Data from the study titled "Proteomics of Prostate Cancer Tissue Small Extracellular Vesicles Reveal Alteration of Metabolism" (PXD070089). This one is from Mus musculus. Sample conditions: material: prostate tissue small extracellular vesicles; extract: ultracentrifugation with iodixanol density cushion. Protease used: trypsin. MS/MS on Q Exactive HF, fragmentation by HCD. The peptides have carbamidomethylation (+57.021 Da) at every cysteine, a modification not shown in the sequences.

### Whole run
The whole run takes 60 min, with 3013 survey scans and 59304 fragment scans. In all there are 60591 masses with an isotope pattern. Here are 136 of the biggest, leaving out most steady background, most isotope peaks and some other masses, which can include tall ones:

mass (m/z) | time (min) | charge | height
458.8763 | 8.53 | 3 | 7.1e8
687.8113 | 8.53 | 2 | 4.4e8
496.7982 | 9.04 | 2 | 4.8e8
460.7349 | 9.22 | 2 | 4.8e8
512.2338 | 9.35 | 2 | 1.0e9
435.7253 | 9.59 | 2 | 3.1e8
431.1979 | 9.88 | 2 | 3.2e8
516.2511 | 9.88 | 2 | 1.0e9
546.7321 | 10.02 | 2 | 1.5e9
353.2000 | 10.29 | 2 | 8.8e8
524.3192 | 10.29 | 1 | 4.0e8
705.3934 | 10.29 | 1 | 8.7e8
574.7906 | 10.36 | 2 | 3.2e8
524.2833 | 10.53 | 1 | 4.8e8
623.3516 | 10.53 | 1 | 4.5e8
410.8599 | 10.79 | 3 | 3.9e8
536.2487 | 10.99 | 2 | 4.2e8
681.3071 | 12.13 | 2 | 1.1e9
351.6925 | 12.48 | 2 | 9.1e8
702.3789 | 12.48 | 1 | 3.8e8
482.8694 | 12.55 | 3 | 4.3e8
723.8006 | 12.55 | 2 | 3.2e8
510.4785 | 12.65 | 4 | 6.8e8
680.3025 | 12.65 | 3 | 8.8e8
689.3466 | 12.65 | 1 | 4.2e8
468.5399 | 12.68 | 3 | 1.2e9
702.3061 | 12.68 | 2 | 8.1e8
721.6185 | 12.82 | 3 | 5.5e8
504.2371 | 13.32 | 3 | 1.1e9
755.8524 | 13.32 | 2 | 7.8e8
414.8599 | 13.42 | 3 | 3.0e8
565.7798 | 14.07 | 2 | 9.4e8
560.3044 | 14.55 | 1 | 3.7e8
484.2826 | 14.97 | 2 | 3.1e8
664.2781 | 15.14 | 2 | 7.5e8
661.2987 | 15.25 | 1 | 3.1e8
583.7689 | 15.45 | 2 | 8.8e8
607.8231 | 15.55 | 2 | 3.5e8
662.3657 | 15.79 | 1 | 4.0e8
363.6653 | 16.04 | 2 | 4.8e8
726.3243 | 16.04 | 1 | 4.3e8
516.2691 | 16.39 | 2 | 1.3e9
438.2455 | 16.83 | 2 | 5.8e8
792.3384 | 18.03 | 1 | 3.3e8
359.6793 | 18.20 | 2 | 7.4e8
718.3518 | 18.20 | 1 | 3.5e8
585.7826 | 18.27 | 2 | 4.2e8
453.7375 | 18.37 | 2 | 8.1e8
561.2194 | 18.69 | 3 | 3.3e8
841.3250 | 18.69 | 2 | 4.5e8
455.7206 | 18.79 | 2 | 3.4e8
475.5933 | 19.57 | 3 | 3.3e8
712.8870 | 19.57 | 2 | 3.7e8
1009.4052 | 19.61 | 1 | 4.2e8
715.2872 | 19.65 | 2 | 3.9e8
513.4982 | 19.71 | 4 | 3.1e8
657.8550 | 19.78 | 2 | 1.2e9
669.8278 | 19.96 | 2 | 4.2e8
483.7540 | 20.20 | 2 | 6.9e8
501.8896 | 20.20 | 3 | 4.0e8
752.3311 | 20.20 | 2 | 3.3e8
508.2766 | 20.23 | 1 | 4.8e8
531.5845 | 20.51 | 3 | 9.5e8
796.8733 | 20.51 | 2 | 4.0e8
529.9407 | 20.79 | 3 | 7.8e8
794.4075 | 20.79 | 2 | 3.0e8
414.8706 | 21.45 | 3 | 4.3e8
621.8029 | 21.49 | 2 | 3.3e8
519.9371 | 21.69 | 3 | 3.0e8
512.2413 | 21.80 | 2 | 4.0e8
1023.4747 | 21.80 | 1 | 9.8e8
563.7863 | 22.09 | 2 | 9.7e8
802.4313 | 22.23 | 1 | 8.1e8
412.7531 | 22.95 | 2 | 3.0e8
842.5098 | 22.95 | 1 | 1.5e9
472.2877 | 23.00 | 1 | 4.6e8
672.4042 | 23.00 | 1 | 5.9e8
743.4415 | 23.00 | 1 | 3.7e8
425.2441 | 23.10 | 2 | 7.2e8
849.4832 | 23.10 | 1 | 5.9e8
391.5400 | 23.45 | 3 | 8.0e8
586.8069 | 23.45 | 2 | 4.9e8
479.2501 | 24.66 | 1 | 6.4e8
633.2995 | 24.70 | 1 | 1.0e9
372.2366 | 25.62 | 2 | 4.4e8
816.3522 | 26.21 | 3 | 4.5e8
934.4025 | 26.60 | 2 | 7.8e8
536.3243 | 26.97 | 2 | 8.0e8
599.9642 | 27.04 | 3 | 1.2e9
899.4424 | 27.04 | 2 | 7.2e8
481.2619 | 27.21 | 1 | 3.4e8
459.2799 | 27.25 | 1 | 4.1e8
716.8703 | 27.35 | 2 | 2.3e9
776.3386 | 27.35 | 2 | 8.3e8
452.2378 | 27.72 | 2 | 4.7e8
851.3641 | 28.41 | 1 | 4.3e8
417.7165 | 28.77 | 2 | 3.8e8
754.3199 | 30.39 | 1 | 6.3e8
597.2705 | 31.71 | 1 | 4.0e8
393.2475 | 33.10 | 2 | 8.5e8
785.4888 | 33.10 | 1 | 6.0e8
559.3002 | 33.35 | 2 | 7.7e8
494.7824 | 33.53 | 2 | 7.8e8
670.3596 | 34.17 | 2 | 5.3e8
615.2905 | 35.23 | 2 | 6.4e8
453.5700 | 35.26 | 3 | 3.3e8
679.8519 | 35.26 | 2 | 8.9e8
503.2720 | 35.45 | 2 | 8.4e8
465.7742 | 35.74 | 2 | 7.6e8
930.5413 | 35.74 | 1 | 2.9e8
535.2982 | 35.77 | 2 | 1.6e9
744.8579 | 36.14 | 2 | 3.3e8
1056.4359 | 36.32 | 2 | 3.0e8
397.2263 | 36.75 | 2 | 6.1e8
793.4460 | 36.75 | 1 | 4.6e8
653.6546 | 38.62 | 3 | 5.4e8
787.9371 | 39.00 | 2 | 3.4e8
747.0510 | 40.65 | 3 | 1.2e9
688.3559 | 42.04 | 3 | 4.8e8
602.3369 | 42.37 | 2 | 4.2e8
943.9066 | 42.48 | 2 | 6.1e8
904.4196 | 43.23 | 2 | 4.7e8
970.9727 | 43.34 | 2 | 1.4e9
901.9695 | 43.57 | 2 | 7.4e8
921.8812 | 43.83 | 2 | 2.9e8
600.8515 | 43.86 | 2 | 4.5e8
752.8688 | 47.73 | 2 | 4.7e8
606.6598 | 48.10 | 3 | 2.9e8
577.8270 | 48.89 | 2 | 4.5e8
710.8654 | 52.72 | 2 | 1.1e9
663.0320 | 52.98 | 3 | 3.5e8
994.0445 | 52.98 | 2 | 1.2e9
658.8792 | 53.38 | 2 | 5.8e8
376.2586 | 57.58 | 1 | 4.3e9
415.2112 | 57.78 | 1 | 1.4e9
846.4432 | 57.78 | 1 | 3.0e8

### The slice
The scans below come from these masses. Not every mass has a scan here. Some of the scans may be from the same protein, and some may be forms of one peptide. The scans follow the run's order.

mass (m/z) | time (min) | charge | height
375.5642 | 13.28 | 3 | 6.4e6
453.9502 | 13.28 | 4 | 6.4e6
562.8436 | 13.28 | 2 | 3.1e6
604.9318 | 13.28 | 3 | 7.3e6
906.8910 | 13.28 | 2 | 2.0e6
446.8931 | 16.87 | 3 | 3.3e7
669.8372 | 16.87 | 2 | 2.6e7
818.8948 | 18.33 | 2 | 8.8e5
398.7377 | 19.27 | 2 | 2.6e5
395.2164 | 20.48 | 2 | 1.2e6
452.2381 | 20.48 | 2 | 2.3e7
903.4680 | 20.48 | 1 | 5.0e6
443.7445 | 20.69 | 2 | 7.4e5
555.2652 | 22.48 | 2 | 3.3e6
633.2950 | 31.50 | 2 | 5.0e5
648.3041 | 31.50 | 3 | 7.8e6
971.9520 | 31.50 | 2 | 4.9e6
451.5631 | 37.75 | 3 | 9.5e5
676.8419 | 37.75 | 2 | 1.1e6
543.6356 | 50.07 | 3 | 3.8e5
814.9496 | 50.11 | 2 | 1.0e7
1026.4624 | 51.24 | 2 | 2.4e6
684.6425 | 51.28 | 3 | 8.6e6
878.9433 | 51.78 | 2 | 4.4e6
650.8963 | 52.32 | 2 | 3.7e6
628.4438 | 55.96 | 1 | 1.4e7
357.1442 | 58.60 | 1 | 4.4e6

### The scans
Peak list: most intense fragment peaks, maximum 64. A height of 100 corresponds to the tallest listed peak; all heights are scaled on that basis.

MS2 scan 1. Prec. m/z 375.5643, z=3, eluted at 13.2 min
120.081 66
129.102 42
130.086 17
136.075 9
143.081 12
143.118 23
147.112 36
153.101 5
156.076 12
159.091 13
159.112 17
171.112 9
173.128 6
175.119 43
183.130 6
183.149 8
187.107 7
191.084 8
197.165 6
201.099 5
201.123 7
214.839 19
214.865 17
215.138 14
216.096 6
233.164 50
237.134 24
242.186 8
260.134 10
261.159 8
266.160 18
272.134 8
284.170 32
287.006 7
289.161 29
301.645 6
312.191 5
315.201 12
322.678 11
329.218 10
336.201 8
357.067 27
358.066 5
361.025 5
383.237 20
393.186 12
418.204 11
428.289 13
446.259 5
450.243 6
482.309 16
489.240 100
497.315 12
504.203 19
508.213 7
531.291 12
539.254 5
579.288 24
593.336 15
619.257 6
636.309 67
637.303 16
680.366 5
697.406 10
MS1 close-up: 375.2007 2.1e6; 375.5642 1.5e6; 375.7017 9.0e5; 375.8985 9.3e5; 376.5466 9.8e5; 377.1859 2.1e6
Fragment ions:
y1-H2O+	129.10
y1+	147.11
y2+	284.17
y3+	383.24
y2-H2O+	266.16
y1-NH3+	130.09
y4+	482.31
y5-NH3+	593.34
b4+	428.29
b5-H2O+	497.32
y6+	697.41
b3+	329.22
b2+	242.19
y6-NH3+	680.37
b3-NH3+	312.19
Peptide call: KLSVSQVVHK
Assignment confidence: 0.99

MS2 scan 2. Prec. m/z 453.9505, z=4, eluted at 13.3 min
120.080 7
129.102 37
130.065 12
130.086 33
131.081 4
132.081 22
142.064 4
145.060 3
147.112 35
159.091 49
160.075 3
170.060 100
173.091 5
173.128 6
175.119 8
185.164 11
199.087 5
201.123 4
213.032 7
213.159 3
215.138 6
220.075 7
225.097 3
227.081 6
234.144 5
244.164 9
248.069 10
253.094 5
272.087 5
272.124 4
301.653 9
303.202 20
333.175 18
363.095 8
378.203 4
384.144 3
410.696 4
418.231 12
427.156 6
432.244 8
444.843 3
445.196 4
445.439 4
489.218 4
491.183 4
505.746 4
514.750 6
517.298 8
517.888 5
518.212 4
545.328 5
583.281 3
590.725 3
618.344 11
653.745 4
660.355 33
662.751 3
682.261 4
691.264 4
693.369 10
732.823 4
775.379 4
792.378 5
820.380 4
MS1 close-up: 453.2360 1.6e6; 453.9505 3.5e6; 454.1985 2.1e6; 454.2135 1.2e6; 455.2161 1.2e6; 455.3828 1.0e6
Fragment ions:
imm. W	159.09
y1-H2O+	129.10
y1+	147.11
y1-NH3+	130.09
y3+	303.20
y4+	418.23
y6+	618.34
y5+	517.30
y10++	514.75
y10-H2O++	505.75
y7++	378.20
y14-H2O++	732.82
int(VDG)	272.12
y11++	583.28
b7-H2O++	384.14
Peptide call: WGSSDDHGSEHTVDGVK
Assignment confidence: 0.99

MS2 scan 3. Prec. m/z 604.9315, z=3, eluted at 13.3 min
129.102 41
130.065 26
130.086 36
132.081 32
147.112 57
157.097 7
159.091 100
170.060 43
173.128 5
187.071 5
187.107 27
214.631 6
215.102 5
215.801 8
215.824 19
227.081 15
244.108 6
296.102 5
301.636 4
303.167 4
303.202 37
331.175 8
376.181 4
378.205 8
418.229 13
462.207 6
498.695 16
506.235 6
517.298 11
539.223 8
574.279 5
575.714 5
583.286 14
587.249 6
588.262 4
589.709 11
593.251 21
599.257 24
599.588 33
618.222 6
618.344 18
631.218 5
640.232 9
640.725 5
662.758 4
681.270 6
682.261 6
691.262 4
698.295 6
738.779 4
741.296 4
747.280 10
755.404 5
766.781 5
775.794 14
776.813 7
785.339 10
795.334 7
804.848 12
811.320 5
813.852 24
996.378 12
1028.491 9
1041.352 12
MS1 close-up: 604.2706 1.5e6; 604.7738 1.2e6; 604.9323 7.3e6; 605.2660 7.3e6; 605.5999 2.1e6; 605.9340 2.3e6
The same neutral mass as scan 2, in a different charge state and at about the same time. The peaks in common include scan 2's y1+, y3+, y4+, y5+, y6+, y7++ and y11++.
Fragment ions:
imm. W	159.09
y1+	147.11
y1-H2O+	129.10
y3+	303.20
y1-NH3+	130.09
precursor-NH3+++ isotope	599.59
int(VD-CO)	187.11
precursor-NH3+++	599.26
y16++	813.85
y6+	618.34
y11++	583.29
y4+	418.23
y16-H2O++	804.85
y5+	517.30
y15++	785.34
y10+	1028.49
y7++	378.21
int(GV)	157.10
b2+	244.11
y10-NH3++	506.24
y7+	755.40
y11-H2O++	574.28
int(VD)	215.10
Peptide call: WGSSDDHGSEHTVDGVK
Assignment confidence: 0.99

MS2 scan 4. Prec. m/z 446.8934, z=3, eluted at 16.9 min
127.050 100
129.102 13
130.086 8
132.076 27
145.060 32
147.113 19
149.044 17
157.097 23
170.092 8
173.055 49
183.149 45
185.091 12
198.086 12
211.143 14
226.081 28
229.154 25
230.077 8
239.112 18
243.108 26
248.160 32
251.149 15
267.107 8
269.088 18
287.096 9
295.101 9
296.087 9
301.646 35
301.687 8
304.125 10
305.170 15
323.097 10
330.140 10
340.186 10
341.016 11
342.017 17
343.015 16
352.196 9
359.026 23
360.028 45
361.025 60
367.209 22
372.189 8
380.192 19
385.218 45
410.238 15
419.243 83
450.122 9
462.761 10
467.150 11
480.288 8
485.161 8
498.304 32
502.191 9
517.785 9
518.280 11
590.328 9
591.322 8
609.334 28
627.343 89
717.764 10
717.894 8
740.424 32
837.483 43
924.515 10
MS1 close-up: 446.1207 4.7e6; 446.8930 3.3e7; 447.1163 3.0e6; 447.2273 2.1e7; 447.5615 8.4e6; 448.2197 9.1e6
Fragment ions:
y5+	627.34
y7++	419.24
b2+	173.06
int(PI-CO)	183.15
y3+	385.22
y7+	837.48
y4+	498.30
y2+	248.16
y6+	740.42
a2+	145.06
y5-H2O+	609.33
int(NQ)	243.11
int(SP-CO)	157.10
y3-H2O+	367.21
int(ELH)	380.19
y1+	147.11
int(HT)	239.11
b3-H2O+	269.09
y7-H2O++	410.24
y5-H2O++	305.17
int(LH)	251.15
int(PI)	211.14
y1-H2O+	129.10
int(SP)	185.09
y9-NH3++	518.28
int(NQS)	330.14
y8+	924.52
y8++	462.76
int(PIE)	340.19
int(PIELH)	590.33
b3+	287.10
y9-H2O++	517.79
int(LHT)	352.20
b5+	502.19
y1-NH3+	130.09
y4-H2O+	480.29
b5-NH3+	485.16
int(DN)	230.08
Peptide call: GDNQSPIELHTK
Assignment confidence: 0.99

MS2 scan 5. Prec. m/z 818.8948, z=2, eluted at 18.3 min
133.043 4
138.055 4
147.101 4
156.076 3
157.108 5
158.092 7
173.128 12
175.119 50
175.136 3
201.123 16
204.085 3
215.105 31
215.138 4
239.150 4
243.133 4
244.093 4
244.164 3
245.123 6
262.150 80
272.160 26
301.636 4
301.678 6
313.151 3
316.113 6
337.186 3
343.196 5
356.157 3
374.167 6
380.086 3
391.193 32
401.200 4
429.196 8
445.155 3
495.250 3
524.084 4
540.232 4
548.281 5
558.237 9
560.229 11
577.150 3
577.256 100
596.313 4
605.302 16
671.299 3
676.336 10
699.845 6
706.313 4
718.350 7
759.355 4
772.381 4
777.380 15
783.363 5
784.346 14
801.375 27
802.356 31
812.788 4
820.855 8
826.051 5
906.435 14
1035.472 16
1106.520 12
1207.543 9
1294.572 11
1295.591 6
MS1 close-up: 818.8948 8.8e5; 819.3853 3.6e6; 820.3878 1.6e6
Fragment ions:
y2+	262.15
y1+	175.12
b3+	272.16
y10+	1035.47
b2+	201.12
y6+	605.30
y8+	777.38
y9+	906.44
a2+	173.13
y11+	1106.52
y13+	1294.57
y7+	676.34
y12+	1207.54
y1-NH3+	158.09
y2-NH3+	245.12
int(SAQS)	374.17
y1-H2O+	157.11
b4+	343.20
y5+	548.28
a3+	244.16
Peptide call: SLAASTAEETAGSAQSR
Assignment confidence: 0.99

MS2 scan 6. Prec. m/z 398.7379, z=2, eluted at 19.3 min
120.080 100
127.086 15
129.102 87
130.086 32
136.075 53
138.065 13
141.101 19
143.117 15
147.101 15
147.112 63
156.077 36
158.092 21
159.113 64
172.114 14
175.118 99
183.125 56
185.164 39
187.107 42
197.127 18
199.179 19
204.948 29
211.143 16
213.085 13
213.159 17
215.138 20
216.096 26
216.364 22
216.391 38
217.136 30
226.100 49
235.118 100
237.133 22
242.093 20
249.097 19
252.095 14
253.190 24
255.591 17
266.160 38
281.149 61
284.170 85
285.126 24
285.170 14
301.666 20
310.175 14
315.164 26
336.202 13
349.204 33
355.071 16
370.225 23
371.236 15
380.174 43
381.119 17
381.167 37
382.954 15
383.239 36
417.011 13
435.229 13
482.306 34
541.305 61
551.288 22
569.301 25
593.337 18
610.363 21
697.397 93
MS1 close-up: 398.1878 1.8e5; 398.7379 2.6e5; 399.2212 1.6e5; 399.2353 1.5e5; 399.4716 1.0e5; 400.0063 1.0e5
Compared with scan 1, the neutral mass is about 328.21 Da lighter. Shared peaks include scan 1's y1+, y2+, y3+, y4+ and y6+.
Fragment ions:
y6+	697.40
y1-H2O+	129.10
y2+	284.17
a2+	159.11
y1+	147.11
b2+	187.11
y2-H2O+	266.16
y3+	383.24
y4+	482.31
y6++	349.20
y1-NH3+	130.09
b3+	315.16
y5+	610.36
y5-NH3+	593.34
int(VVH)	336.20
Peptide call: VSQVVHK
Assignment confidence: 0.99

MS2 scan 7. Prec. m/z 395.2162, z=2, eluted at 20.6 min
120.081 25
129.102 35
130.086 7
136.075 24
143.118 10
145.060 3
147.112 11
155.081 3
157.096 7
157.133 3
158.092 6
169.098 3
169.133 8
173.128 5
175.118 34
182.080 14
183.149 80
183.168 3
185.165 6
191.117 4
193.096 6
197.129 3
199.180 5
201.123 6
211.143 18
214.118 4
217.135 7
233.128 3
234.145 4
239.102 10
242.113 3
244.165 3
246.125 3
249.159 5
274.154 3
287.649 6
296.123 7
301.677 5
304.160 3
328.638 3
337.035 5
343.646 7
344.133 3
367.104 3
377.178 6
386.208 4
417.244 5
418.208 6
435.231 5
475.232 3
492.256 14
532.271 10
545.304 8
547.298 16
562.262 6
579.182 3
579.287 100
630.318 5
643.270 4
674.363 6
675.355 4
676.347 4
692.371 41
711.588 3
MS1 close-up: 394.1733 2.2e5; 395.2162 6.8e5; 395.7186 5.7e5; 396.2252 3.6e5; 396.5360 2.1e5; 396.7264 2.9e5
Fragment ions:
y5+	579.29
a2+	183.15
y6+	692.37
y1+	175.12
imm. Y	136.08
b2+	211.14
y4+	492.26
y3-NH3+	418.21
y1-NH3+	158.09
y5-NH3+	562.26
y6-H2O+	674.36
int(LS)	201.12
y3+	435.23
int(LS-CO)	173.13
precursor-H2O++	386.21
y4-NH3+	475.23
int(SGP)	242.11
int(SG)	145.06
int(GP)	155.08
Peptide call: PLSGPYR
Assignment confidence: 0.99

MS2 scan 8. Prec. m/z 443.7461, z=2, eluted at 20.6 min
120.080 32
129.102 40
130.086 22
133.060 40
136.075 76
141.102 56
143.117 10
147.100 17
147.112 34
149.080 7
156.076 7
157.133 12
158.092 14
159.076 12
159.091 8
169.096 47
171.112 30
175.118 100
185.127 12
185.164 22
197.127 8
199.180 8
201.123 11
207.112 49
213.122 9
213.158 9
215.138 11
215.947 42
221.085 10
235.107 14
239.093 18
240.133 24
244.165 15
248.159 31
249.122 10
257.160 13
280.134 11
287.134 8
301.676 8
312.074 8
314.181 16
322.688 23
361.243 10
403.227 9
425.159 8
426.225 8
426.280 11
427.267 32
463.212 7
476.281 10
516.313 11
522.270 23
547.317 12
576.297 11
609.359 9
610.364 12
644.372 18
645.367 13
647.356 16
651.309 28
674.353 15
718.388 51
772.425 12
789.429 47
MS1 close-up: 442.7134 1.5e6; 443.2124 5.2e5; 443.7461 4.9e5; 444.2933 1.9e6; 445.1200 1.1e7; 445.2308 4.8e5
Fragment ions:
y1+	175.12
a2+	141.10
y6+	718.39
b2+	169.10
y7+	789.43
b3+	240.13
y5+	647.36
y1-NH3+	158.09
y4+	516.31
y3+	403.23
y2-NH3+	287.13
Peptide call: PAAMLVER
Assignment confidence: 0.99

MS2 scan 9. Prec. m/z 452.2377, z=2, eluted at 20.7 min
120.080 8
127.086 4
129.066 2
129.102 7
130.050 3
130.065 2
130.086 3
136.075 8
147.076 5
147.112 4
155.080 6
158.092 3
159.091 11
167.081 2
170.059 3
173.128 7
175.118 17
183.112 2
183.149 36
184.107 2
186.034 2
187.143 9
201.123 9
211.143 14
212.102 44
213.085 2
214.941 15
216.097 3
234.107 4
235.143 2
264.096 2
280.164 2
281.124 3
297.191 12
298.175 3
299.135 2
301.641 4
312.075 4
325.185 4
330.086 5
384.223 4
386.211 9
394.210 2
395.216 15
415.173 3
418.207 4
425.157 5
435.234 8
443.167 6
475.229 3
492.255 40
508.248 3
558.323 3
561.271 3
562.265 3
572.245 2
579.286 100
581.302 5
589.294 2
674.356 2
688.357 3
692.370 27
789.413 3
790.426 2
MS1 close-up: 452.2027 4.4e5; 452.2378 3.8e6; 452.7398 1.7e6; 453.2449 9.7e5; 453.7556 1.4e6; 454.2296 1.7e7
Against scan 7, this peptide measures about 114.04 Da heavier. The two peak together, so the shorter may have broken off the longer in the ion source. Shared peaks include that scan's y1+, y3+, y4+, y5+ and y6+. Shifted by that mass: that scan's b2+ to 325.19 (b4+ here).
Fragment ions:
y5+	579.29
b3+	212.10
y4+	492.26
int(PL-CO)	183.15
y6+	692.37
y1+	175.12
y7++	395.22
int(PL)	211.14
a4+	297.19
int(LS)	201.12
y7-H2O++	386.21
y3+	435.23
imm. Y	136.08
int(LS-CO)	173.13
int(GP)	155.08
int(GP-CO)	127.09
y3-NH3+	418.21
b4+	325.19
y5-H2O+	561.27
y4-NH3+	475.23
int(PLS)	298.18
y1-NH3+	158.09
y5-NH3+	562.27
y6-H2O+	674.36
int(PLS-H2O)	280.16
b5-H2O+	394.21
a3+	184.11
int(LS-H2O)	183.11
Peptide call: GGPLSGPYR
Assignment confidence: 0.99

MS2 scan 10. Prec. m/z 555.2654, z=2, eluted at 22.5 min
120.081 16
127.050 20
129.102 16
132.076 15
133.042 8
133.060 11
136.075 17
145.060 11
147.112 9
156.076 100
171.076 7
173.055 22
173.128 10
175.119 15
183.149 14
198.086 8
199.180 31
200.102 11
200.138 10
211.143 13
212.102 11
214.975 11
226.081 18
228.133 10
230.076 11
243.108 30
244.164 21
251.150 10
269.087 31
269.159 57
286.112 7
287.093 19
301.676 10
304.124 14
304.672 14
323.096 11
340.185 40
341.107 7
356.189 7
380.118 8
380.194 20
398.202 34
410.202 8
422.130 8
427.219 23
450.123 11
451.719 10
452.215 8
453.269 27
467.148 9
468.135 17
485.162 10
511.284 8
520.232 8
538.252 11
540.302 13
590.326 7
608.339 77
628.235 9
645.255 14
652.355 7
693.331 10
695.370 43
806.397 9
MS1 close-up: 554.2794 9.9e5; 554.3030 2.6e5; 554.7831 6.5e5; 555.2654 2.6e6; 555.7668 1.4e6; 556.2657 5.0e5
Compared with scan 4, this peptide measures about 229.14 Da lighter. Recurring here: that scan's b2+. Moved by the same mass: scan 4's y3+ to 156.08 (y1+ here), y4+ to 269.16 (y2+ here), y5+ to 398.20 (y3+ here), y6+ to 511.28 (y4+ here), y7+ to 608.34 (y5+ here).
Fragment ions:
y1+	156.08
y5+	608.34
y2+	269.16
y6+	695.37
int(PIE)	340.19
y3+	398.20
b3-H2O+	269.09
int(NQ)	243.11
int(PIEL)	453.27
int(SPIE)	427.22
b2+	173.06
y3-H2O+	380.19
y5++	304.67
int(PI-CO)	183.15
int(PI)	211.14
a2+	145.06
int(DN)	230.08
b5-NH3+	485.16
y2-H2O+	251.15
y7-NH3+	806.40
y4+	511.28
y5-H2O+	590.33
Peptide call: GDNQSPIELH
Assignment confidence: 0.99

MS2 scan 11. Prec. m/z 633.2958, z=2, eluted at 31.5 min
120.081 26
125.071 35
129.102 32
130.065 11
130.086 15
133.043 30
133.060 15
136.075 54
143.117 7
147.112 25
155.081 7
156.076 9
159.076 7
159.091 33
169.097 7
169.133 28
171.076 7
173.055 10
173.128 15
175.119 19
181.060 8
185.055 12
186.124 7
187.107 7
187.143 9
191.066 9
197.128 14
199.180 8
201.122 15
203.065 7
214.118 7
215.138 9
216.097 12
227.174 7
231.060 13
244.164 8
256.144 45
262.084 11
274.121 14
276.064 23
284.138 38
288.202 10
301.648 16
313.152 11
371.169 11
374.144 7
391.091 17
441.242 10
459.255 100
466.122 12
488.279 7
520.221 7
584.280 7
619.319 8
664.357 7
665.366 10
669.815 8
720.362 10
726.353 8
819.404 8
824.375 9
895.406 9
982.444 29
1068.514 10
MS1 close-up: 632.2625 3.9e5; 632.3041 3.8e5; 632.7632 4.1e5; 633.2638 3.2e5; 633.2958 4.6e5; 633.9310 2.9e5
Fragment ions:
y5+	459.26
imm. Y	136.08
a2+	256.14
b2+	284.14
imm. W	159.09
y1-H2O+	129.10
y10+	982.44
y1+	147.11
y1-NH3+	130.09
y2-NH3+	201.12
int(GSA)	216.10
b3+	371.17
int(PGSA)	313.15
y5-H2O+	441.24
y8+	824.38
y9+	895.41
Peptide call: PWSASYDPGSAK
Assignment confidence: 0.80

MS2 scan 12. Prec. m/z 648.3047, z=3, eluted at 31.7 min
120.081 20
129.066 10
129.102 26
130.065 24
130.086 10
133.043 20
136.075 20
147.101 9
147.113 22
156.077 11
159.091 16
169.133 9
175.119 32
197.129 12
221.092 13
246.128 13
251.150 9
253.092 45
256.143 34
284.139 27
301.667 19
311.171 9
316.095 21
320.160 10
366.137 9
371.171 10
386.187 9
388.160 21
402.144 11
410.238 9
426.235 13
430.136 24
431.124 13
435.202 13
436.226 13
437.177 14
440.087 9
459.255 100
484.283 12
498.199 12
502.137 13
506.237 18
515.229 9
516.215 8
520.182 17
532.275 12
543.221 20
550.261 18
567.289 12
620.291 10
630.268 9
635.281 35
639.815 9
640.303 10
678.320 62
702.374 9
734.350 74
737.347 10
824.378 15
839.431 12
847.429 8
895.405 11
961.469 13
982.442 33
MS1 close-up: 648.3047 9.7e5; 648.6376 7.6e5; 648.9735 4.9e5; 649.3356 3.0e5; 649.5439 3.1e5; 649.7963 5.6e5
Fragment ions:
y5+	459.26
b6+	678.32
b2+	253.09
y10+	982.44
y1-H2O+	129.10
y1+	147.11
imm. Y	136.08
b5+	550.26
imm. W	159.09
y8+	824.38
b4+	437.18
int(PSLQ)	426.24
int(PWS)	371.17
y7+	737.35
y1-NH3+	130.09
Peptide call: HDPSLQPWSASYDPGSAK
Assignment confidence: 0.99

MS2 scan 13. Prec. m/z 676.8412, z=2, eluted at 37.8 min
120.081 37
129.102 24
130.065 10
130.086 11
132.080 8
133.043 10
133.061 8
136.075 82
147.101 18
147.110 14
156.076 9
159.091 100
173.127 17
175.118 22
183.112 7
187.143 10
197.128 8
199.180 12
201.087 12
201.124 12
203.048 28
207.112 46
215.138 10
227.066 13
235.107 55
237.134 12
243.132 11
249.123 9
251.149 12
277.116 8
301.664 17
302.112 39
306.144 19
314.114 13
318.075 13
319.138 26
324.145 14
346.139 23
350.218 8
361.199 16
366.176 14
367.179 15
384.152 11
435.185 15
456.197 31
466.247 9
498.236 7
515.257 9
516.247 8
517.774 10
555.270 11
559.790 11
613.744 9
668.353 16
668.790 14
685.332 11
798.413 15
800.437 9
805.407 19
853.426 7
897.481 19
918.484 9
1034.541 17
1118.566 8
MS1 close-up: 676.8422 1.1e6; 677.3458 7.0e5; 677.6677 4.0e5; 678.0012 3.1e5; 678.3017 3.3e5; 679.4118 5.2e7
Fragment ions:
imm. W	159.09
imm. Y	136.08
b2+	235.11
a2+	207.11
y2-NH3+	302.11
y3+	456.20
y2+	319.14
b8+	897.48
y6+	805.41
b3+	306.14
b9+	1034.54
y5+	668.35
b4+	435.19
b7+	798.41
int(HW)	324.15
int(LH)	251.15
int(VH)	237.13
int(AE)	201.09
y9++	559.79
y4+	555.27
int(EL)	243.13
b6+	685.33
int(EL-CO)	215.14
b9++	517.77
y7+	918.48
int(HLV)	350.22
y1+	133.06
y9+	1118.57
Peptide call: YAAELHLVHWN
Assignment confidence: 0.99

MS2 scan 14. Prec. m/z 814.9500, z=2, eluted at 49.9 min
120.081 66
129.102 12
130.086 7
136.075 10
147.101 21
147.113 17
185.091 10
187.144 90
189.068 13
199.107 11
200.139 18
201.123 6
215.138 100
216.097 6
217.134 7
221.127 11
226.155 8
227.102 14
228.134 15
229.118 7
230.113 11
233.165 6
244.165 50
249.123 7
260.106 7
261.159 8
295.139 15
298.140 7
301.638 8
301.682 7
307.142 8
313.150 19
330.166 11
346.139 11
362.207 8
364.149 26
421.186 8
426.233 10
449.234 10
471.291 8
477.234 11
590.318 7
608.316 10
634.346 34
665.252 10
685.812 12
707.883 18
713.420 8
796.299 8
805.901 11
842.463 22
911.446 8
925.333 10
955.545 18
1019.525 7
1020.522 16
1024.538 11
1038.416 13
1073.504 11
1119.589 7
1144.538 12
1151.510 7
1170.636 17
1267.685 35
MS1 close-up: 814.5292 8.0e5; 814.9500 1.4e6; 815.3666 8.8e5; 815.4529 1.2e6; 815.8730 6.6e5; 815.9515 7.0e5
Fragment ions:
b2+	215.14
a2+	187.14
imm. F	120.08
y2+	244.17
y11+	1267.69
y11++	634.35
y7+	842.46
int(PSQ)	313.15
int(LN-CO)	200.14
y8+	955.55
y12++	707.88
y1+	147.11
y10+	1170.64
int(PSQ-H2O)	295.14
int(LN)	228.13
y1-H2O+	129.10
int(PS)	185.09
int(PSQI)	426.23
b3+	362.21
y6+	713.42
y4+	471.29
int(LF)	261.16
y2-H2O+	226.16
y1-NH3+	130.09
int(SQ)	216.10
int(LF-CO)	233.17
Peptide call: TLFPSQIEELNLPK
Assignment confidence: 0.99
Probable second peptide in the scan: FTDLLLEMDENCK, 2+, precursor 814.37. Ions: b2+ 249.12, y2+ 307.14, b3+ 364.15, y3+ 421.19, b4+ 477.23, b5+ 590.32, y5+ 665.25, y6+ 796.30, y7+ 925.33, y8+ 1038.42, y9+ 1151.51

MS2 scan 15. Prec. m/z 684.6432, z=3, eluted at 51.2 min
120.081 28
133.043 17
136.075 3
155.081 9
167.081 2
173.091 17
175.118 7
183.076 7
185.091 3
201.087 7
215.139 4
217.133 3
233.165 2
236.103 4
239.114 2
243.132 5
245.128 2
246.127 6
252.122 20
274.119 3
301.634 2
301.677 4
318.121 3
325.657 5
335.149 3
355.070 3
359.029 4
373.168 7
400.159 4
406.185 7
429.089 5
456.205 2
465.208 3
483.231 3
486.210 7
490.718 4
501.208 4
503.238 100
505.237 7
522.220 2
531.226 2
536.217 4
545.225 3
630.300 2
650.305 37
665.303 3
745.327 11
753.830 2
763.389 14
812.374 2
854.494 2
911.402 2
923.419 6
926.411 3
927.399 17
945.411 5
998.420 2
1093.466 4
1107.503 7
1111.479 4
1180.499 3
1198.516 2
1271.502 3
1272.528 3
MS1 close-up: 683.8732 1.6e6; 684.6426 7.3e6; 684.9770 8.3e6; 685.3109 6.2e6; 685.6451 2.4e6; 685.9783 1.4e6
Fragment ions:
y4+	503.24
y5+	650.31
imm. F	120.08
y4++	252.12
a2+	173.09
b8-H2O+	927.40
imm. C(cam)	133.04
y6+	763.39
int(PFTHFD)	745.33
y3+	406.19
y1+	175.12
y4-NH3+	486.21
y9+	1107.50
b2-H2O+	183.08
b2+	201.09
y7+	923.42
int(CL-CO)	246.13
y5++	325.66
b8+	945.41
int(THFD)	501.21
int(HFD)	400.16
b10-H2O+	1111.48
int(CL)	274.12
int(PF-CO)	217.13
y2-NH3+	318.12
b6-H2O+	665.30
y2+	335.15
int(PFTH)	483.23
y15++	926.41
int(PS)	185.09
b11-H2O+	1271.50
int(PS-H2O)	167.08
int(PF)	245.13
int(TH)	239.11
int(PFTHF)	630.30
b7-H2O+	812.37
y12++	753.83
Peptide call: EAPFTHFDPSCLFPACR
Assignment confidence: 0.99

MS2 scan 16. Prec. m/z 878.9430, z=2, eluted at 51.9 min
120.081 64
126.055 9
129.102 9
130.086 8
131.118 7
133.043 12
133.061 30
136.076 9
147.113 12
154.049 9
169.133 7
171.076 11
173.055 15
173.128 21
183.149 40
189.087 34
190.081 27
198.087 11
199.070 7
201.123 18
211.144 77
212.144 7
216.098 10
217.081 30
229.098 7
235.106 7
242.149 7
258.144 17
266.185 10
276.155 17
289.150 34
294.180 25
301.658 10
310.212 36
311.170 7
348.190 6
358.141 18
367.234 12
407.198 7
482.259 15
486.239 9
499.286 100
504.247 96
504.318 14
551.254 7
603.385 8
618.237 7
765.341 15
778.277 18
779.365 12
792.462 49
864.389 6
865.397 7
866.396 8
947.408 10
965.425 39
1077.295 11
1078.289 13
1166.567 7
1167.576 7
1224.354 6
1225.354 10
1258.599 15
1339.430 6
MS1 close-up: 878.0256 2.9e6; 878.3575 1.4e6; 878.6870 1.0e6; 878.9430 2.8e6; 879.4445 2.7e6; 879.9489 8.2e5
Fragment ions:
y5+	499.29
b5-H2O+	504.25
int(PL)	211.14
imm. F	120.08
y8+	792.46
int(PL-CO)	183.15
b9+	965.43
int(VPL)	310.21
y3+	289.15
y1+	133.06
y2+	190.08
int(PPV)	294.18
a2+	173.13
b2+	201.12
b12+	1258.60
y2-NH3+	173.06
y5-NH3+	482.26
int(PPVPL)	504.32
int(PLVG)	367.23
b9-H2O+	947.41
int(PPVPLV)	603.39
int(FS)	235.11
b3+	348.19
Peptide call: SLFSSAENEPPVPLVGN
Assignment confidence: 0.90

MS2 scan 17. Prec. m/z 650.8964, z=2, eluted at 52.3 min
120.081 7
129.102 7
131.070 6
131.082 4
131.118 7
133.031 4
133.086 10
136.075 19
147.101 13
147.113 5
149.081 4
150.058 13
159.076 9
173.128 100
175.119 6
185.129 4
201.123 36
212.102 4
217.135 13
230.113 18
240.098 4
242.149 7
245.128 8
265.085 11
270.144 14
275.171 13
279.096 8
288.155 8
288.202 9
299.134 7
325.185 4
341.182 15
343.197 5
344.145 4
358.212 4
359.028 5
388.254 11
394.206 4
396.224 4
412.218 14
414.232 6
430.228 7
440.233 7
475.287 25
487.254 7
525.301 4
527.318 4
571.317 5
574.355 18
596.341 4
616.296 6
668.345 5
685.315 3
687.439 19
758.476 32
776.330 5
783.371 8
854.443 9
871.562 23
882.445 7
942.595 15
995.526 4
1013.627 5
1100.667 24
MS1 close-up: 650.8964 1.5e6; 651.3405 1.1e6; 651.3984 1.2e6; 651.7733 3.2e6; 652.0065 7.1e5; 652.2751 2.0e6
Fragment ions:
a2+	173.13
b2+	201.12
y8+	758.48
y5+	475.29
y12+	1100.67
y9+	871.56
y7+	687.44
y6+	574.36
int(SAA)	230.11
b4-H2O+	341.18
y10+	942.60
b5-H2O+	412.22
b3-H2O+	270.14
y3+	275.17
y4+	388.25
int(SA)	159.08
b3+	288.16
y1-H2O+	129.10
int(LGA)	242.15
b5+	430.23
y11+	1013.63
int(ISAA)	343.20
y1+	147.11
b7-H2O+	596.34
int(AL)	185.13
int(SA-CO)	131.08
b6-H2O+	525.30
int(SAA-H2O)	212.10
Peptide call: SISAALALVSLGAK
Assignment confidence: 0.99

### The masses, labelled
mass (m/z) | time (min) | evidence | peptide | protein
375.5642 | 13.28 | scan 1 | KLSVSQVVHK | Serpina3k
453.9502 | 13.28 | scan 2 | WGSSDDHGSEHTVDGVK | Ca3
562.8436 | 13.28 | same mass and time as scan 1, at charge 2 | KLSVSQVVHK | Serpina3k
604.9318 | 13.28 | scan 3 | WGSSDDHGSEHTVDGVK | Ca3
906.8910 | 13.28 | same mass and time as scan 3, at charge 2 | WGSSDDHGSEHTVDGVK | Ca3
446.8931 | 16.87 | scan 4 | GDNQSPIELHTK | Ca3
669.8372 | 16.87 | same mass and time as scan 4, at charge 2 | GDNQSPIELHTK | Ca3
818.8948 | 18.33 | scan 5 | SLAASTAEETAGSAQSR | Lamb2
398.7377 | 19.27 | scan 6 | VSQVVHK | Serpina3k (or a close relative)
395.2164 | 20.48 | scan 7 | PLSGPYR | Ca3
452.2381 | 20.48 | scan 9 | GGPLSGPYR | Ca3
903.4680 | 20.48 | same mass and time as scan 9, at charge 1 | GGPLSGPYR | Ca3
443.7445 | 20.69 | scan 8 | PAAMLVER | Lamb2
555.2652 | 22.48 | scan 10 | GDNQSPIELH | Ca3
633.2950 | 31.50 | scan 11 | PWSASYDPGSAK (uncertain) | Ca3, if the peptide is right
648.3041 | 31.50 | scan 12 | HDPSLQPWSASYDPGSAK | Ca3
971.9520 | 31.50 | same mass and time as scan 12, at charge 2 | HDPSLQPWSASYDPGSAK | Ca3
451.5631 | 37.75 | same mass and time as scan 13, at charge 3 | YAAELHLVHWN | Ca3 (or a close relative)
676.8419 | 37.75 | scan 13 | YAAELHLVHWN | Ca3 (or a close relative)
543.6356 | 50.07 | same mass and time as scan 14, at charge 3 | TLFPSQIEELNLPK | Serpina3k
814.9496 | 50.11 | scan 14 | TLFPSQIEELNLPK | Serpina3k
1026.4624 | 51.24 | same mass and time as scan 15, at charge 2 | EAPFTHFDPSCLFPACR | Ca3
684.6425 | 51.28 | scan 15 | EAPFTHFDPSCLFPACR | Ca3
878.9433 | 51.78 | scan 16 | SLFSSAENEPPVPLVGN | Ca3
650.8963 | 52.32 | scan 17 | SISAALALVSLGAK | Serpina3k (or a close relative)
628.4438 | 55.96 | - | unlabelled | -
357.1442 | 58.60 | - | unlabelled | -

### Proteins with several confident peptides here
- Scans 1, 6, 14 and 17: 4 peptides of Serine protease inhibitor A3K (Serpina3k, P07759). These scans cover residues 78-91, 301-314 and 351-360 of its 418 residues. 2 of the peptides could also come from a close relative.
- Scans 2, 3, 4, 7, 9, 10, 12, 13, 15 and 16: 9 peptides of Carbonic anhydrase 3 (Ca3, P16015). These scans cover residues 25-36, 40-57, 81-89, 97-124, 172-188 and 227-243 of its 260 residues. 1 of the peptides could also come from a close relative. Scan 11 may belong here too.
- Scans 5 and 8: 2 peptides of Laminin subunit beta-2 (Lamb2, Q61292). These scans cover residues 160-167 and 1679-1695 of its 1799 residues.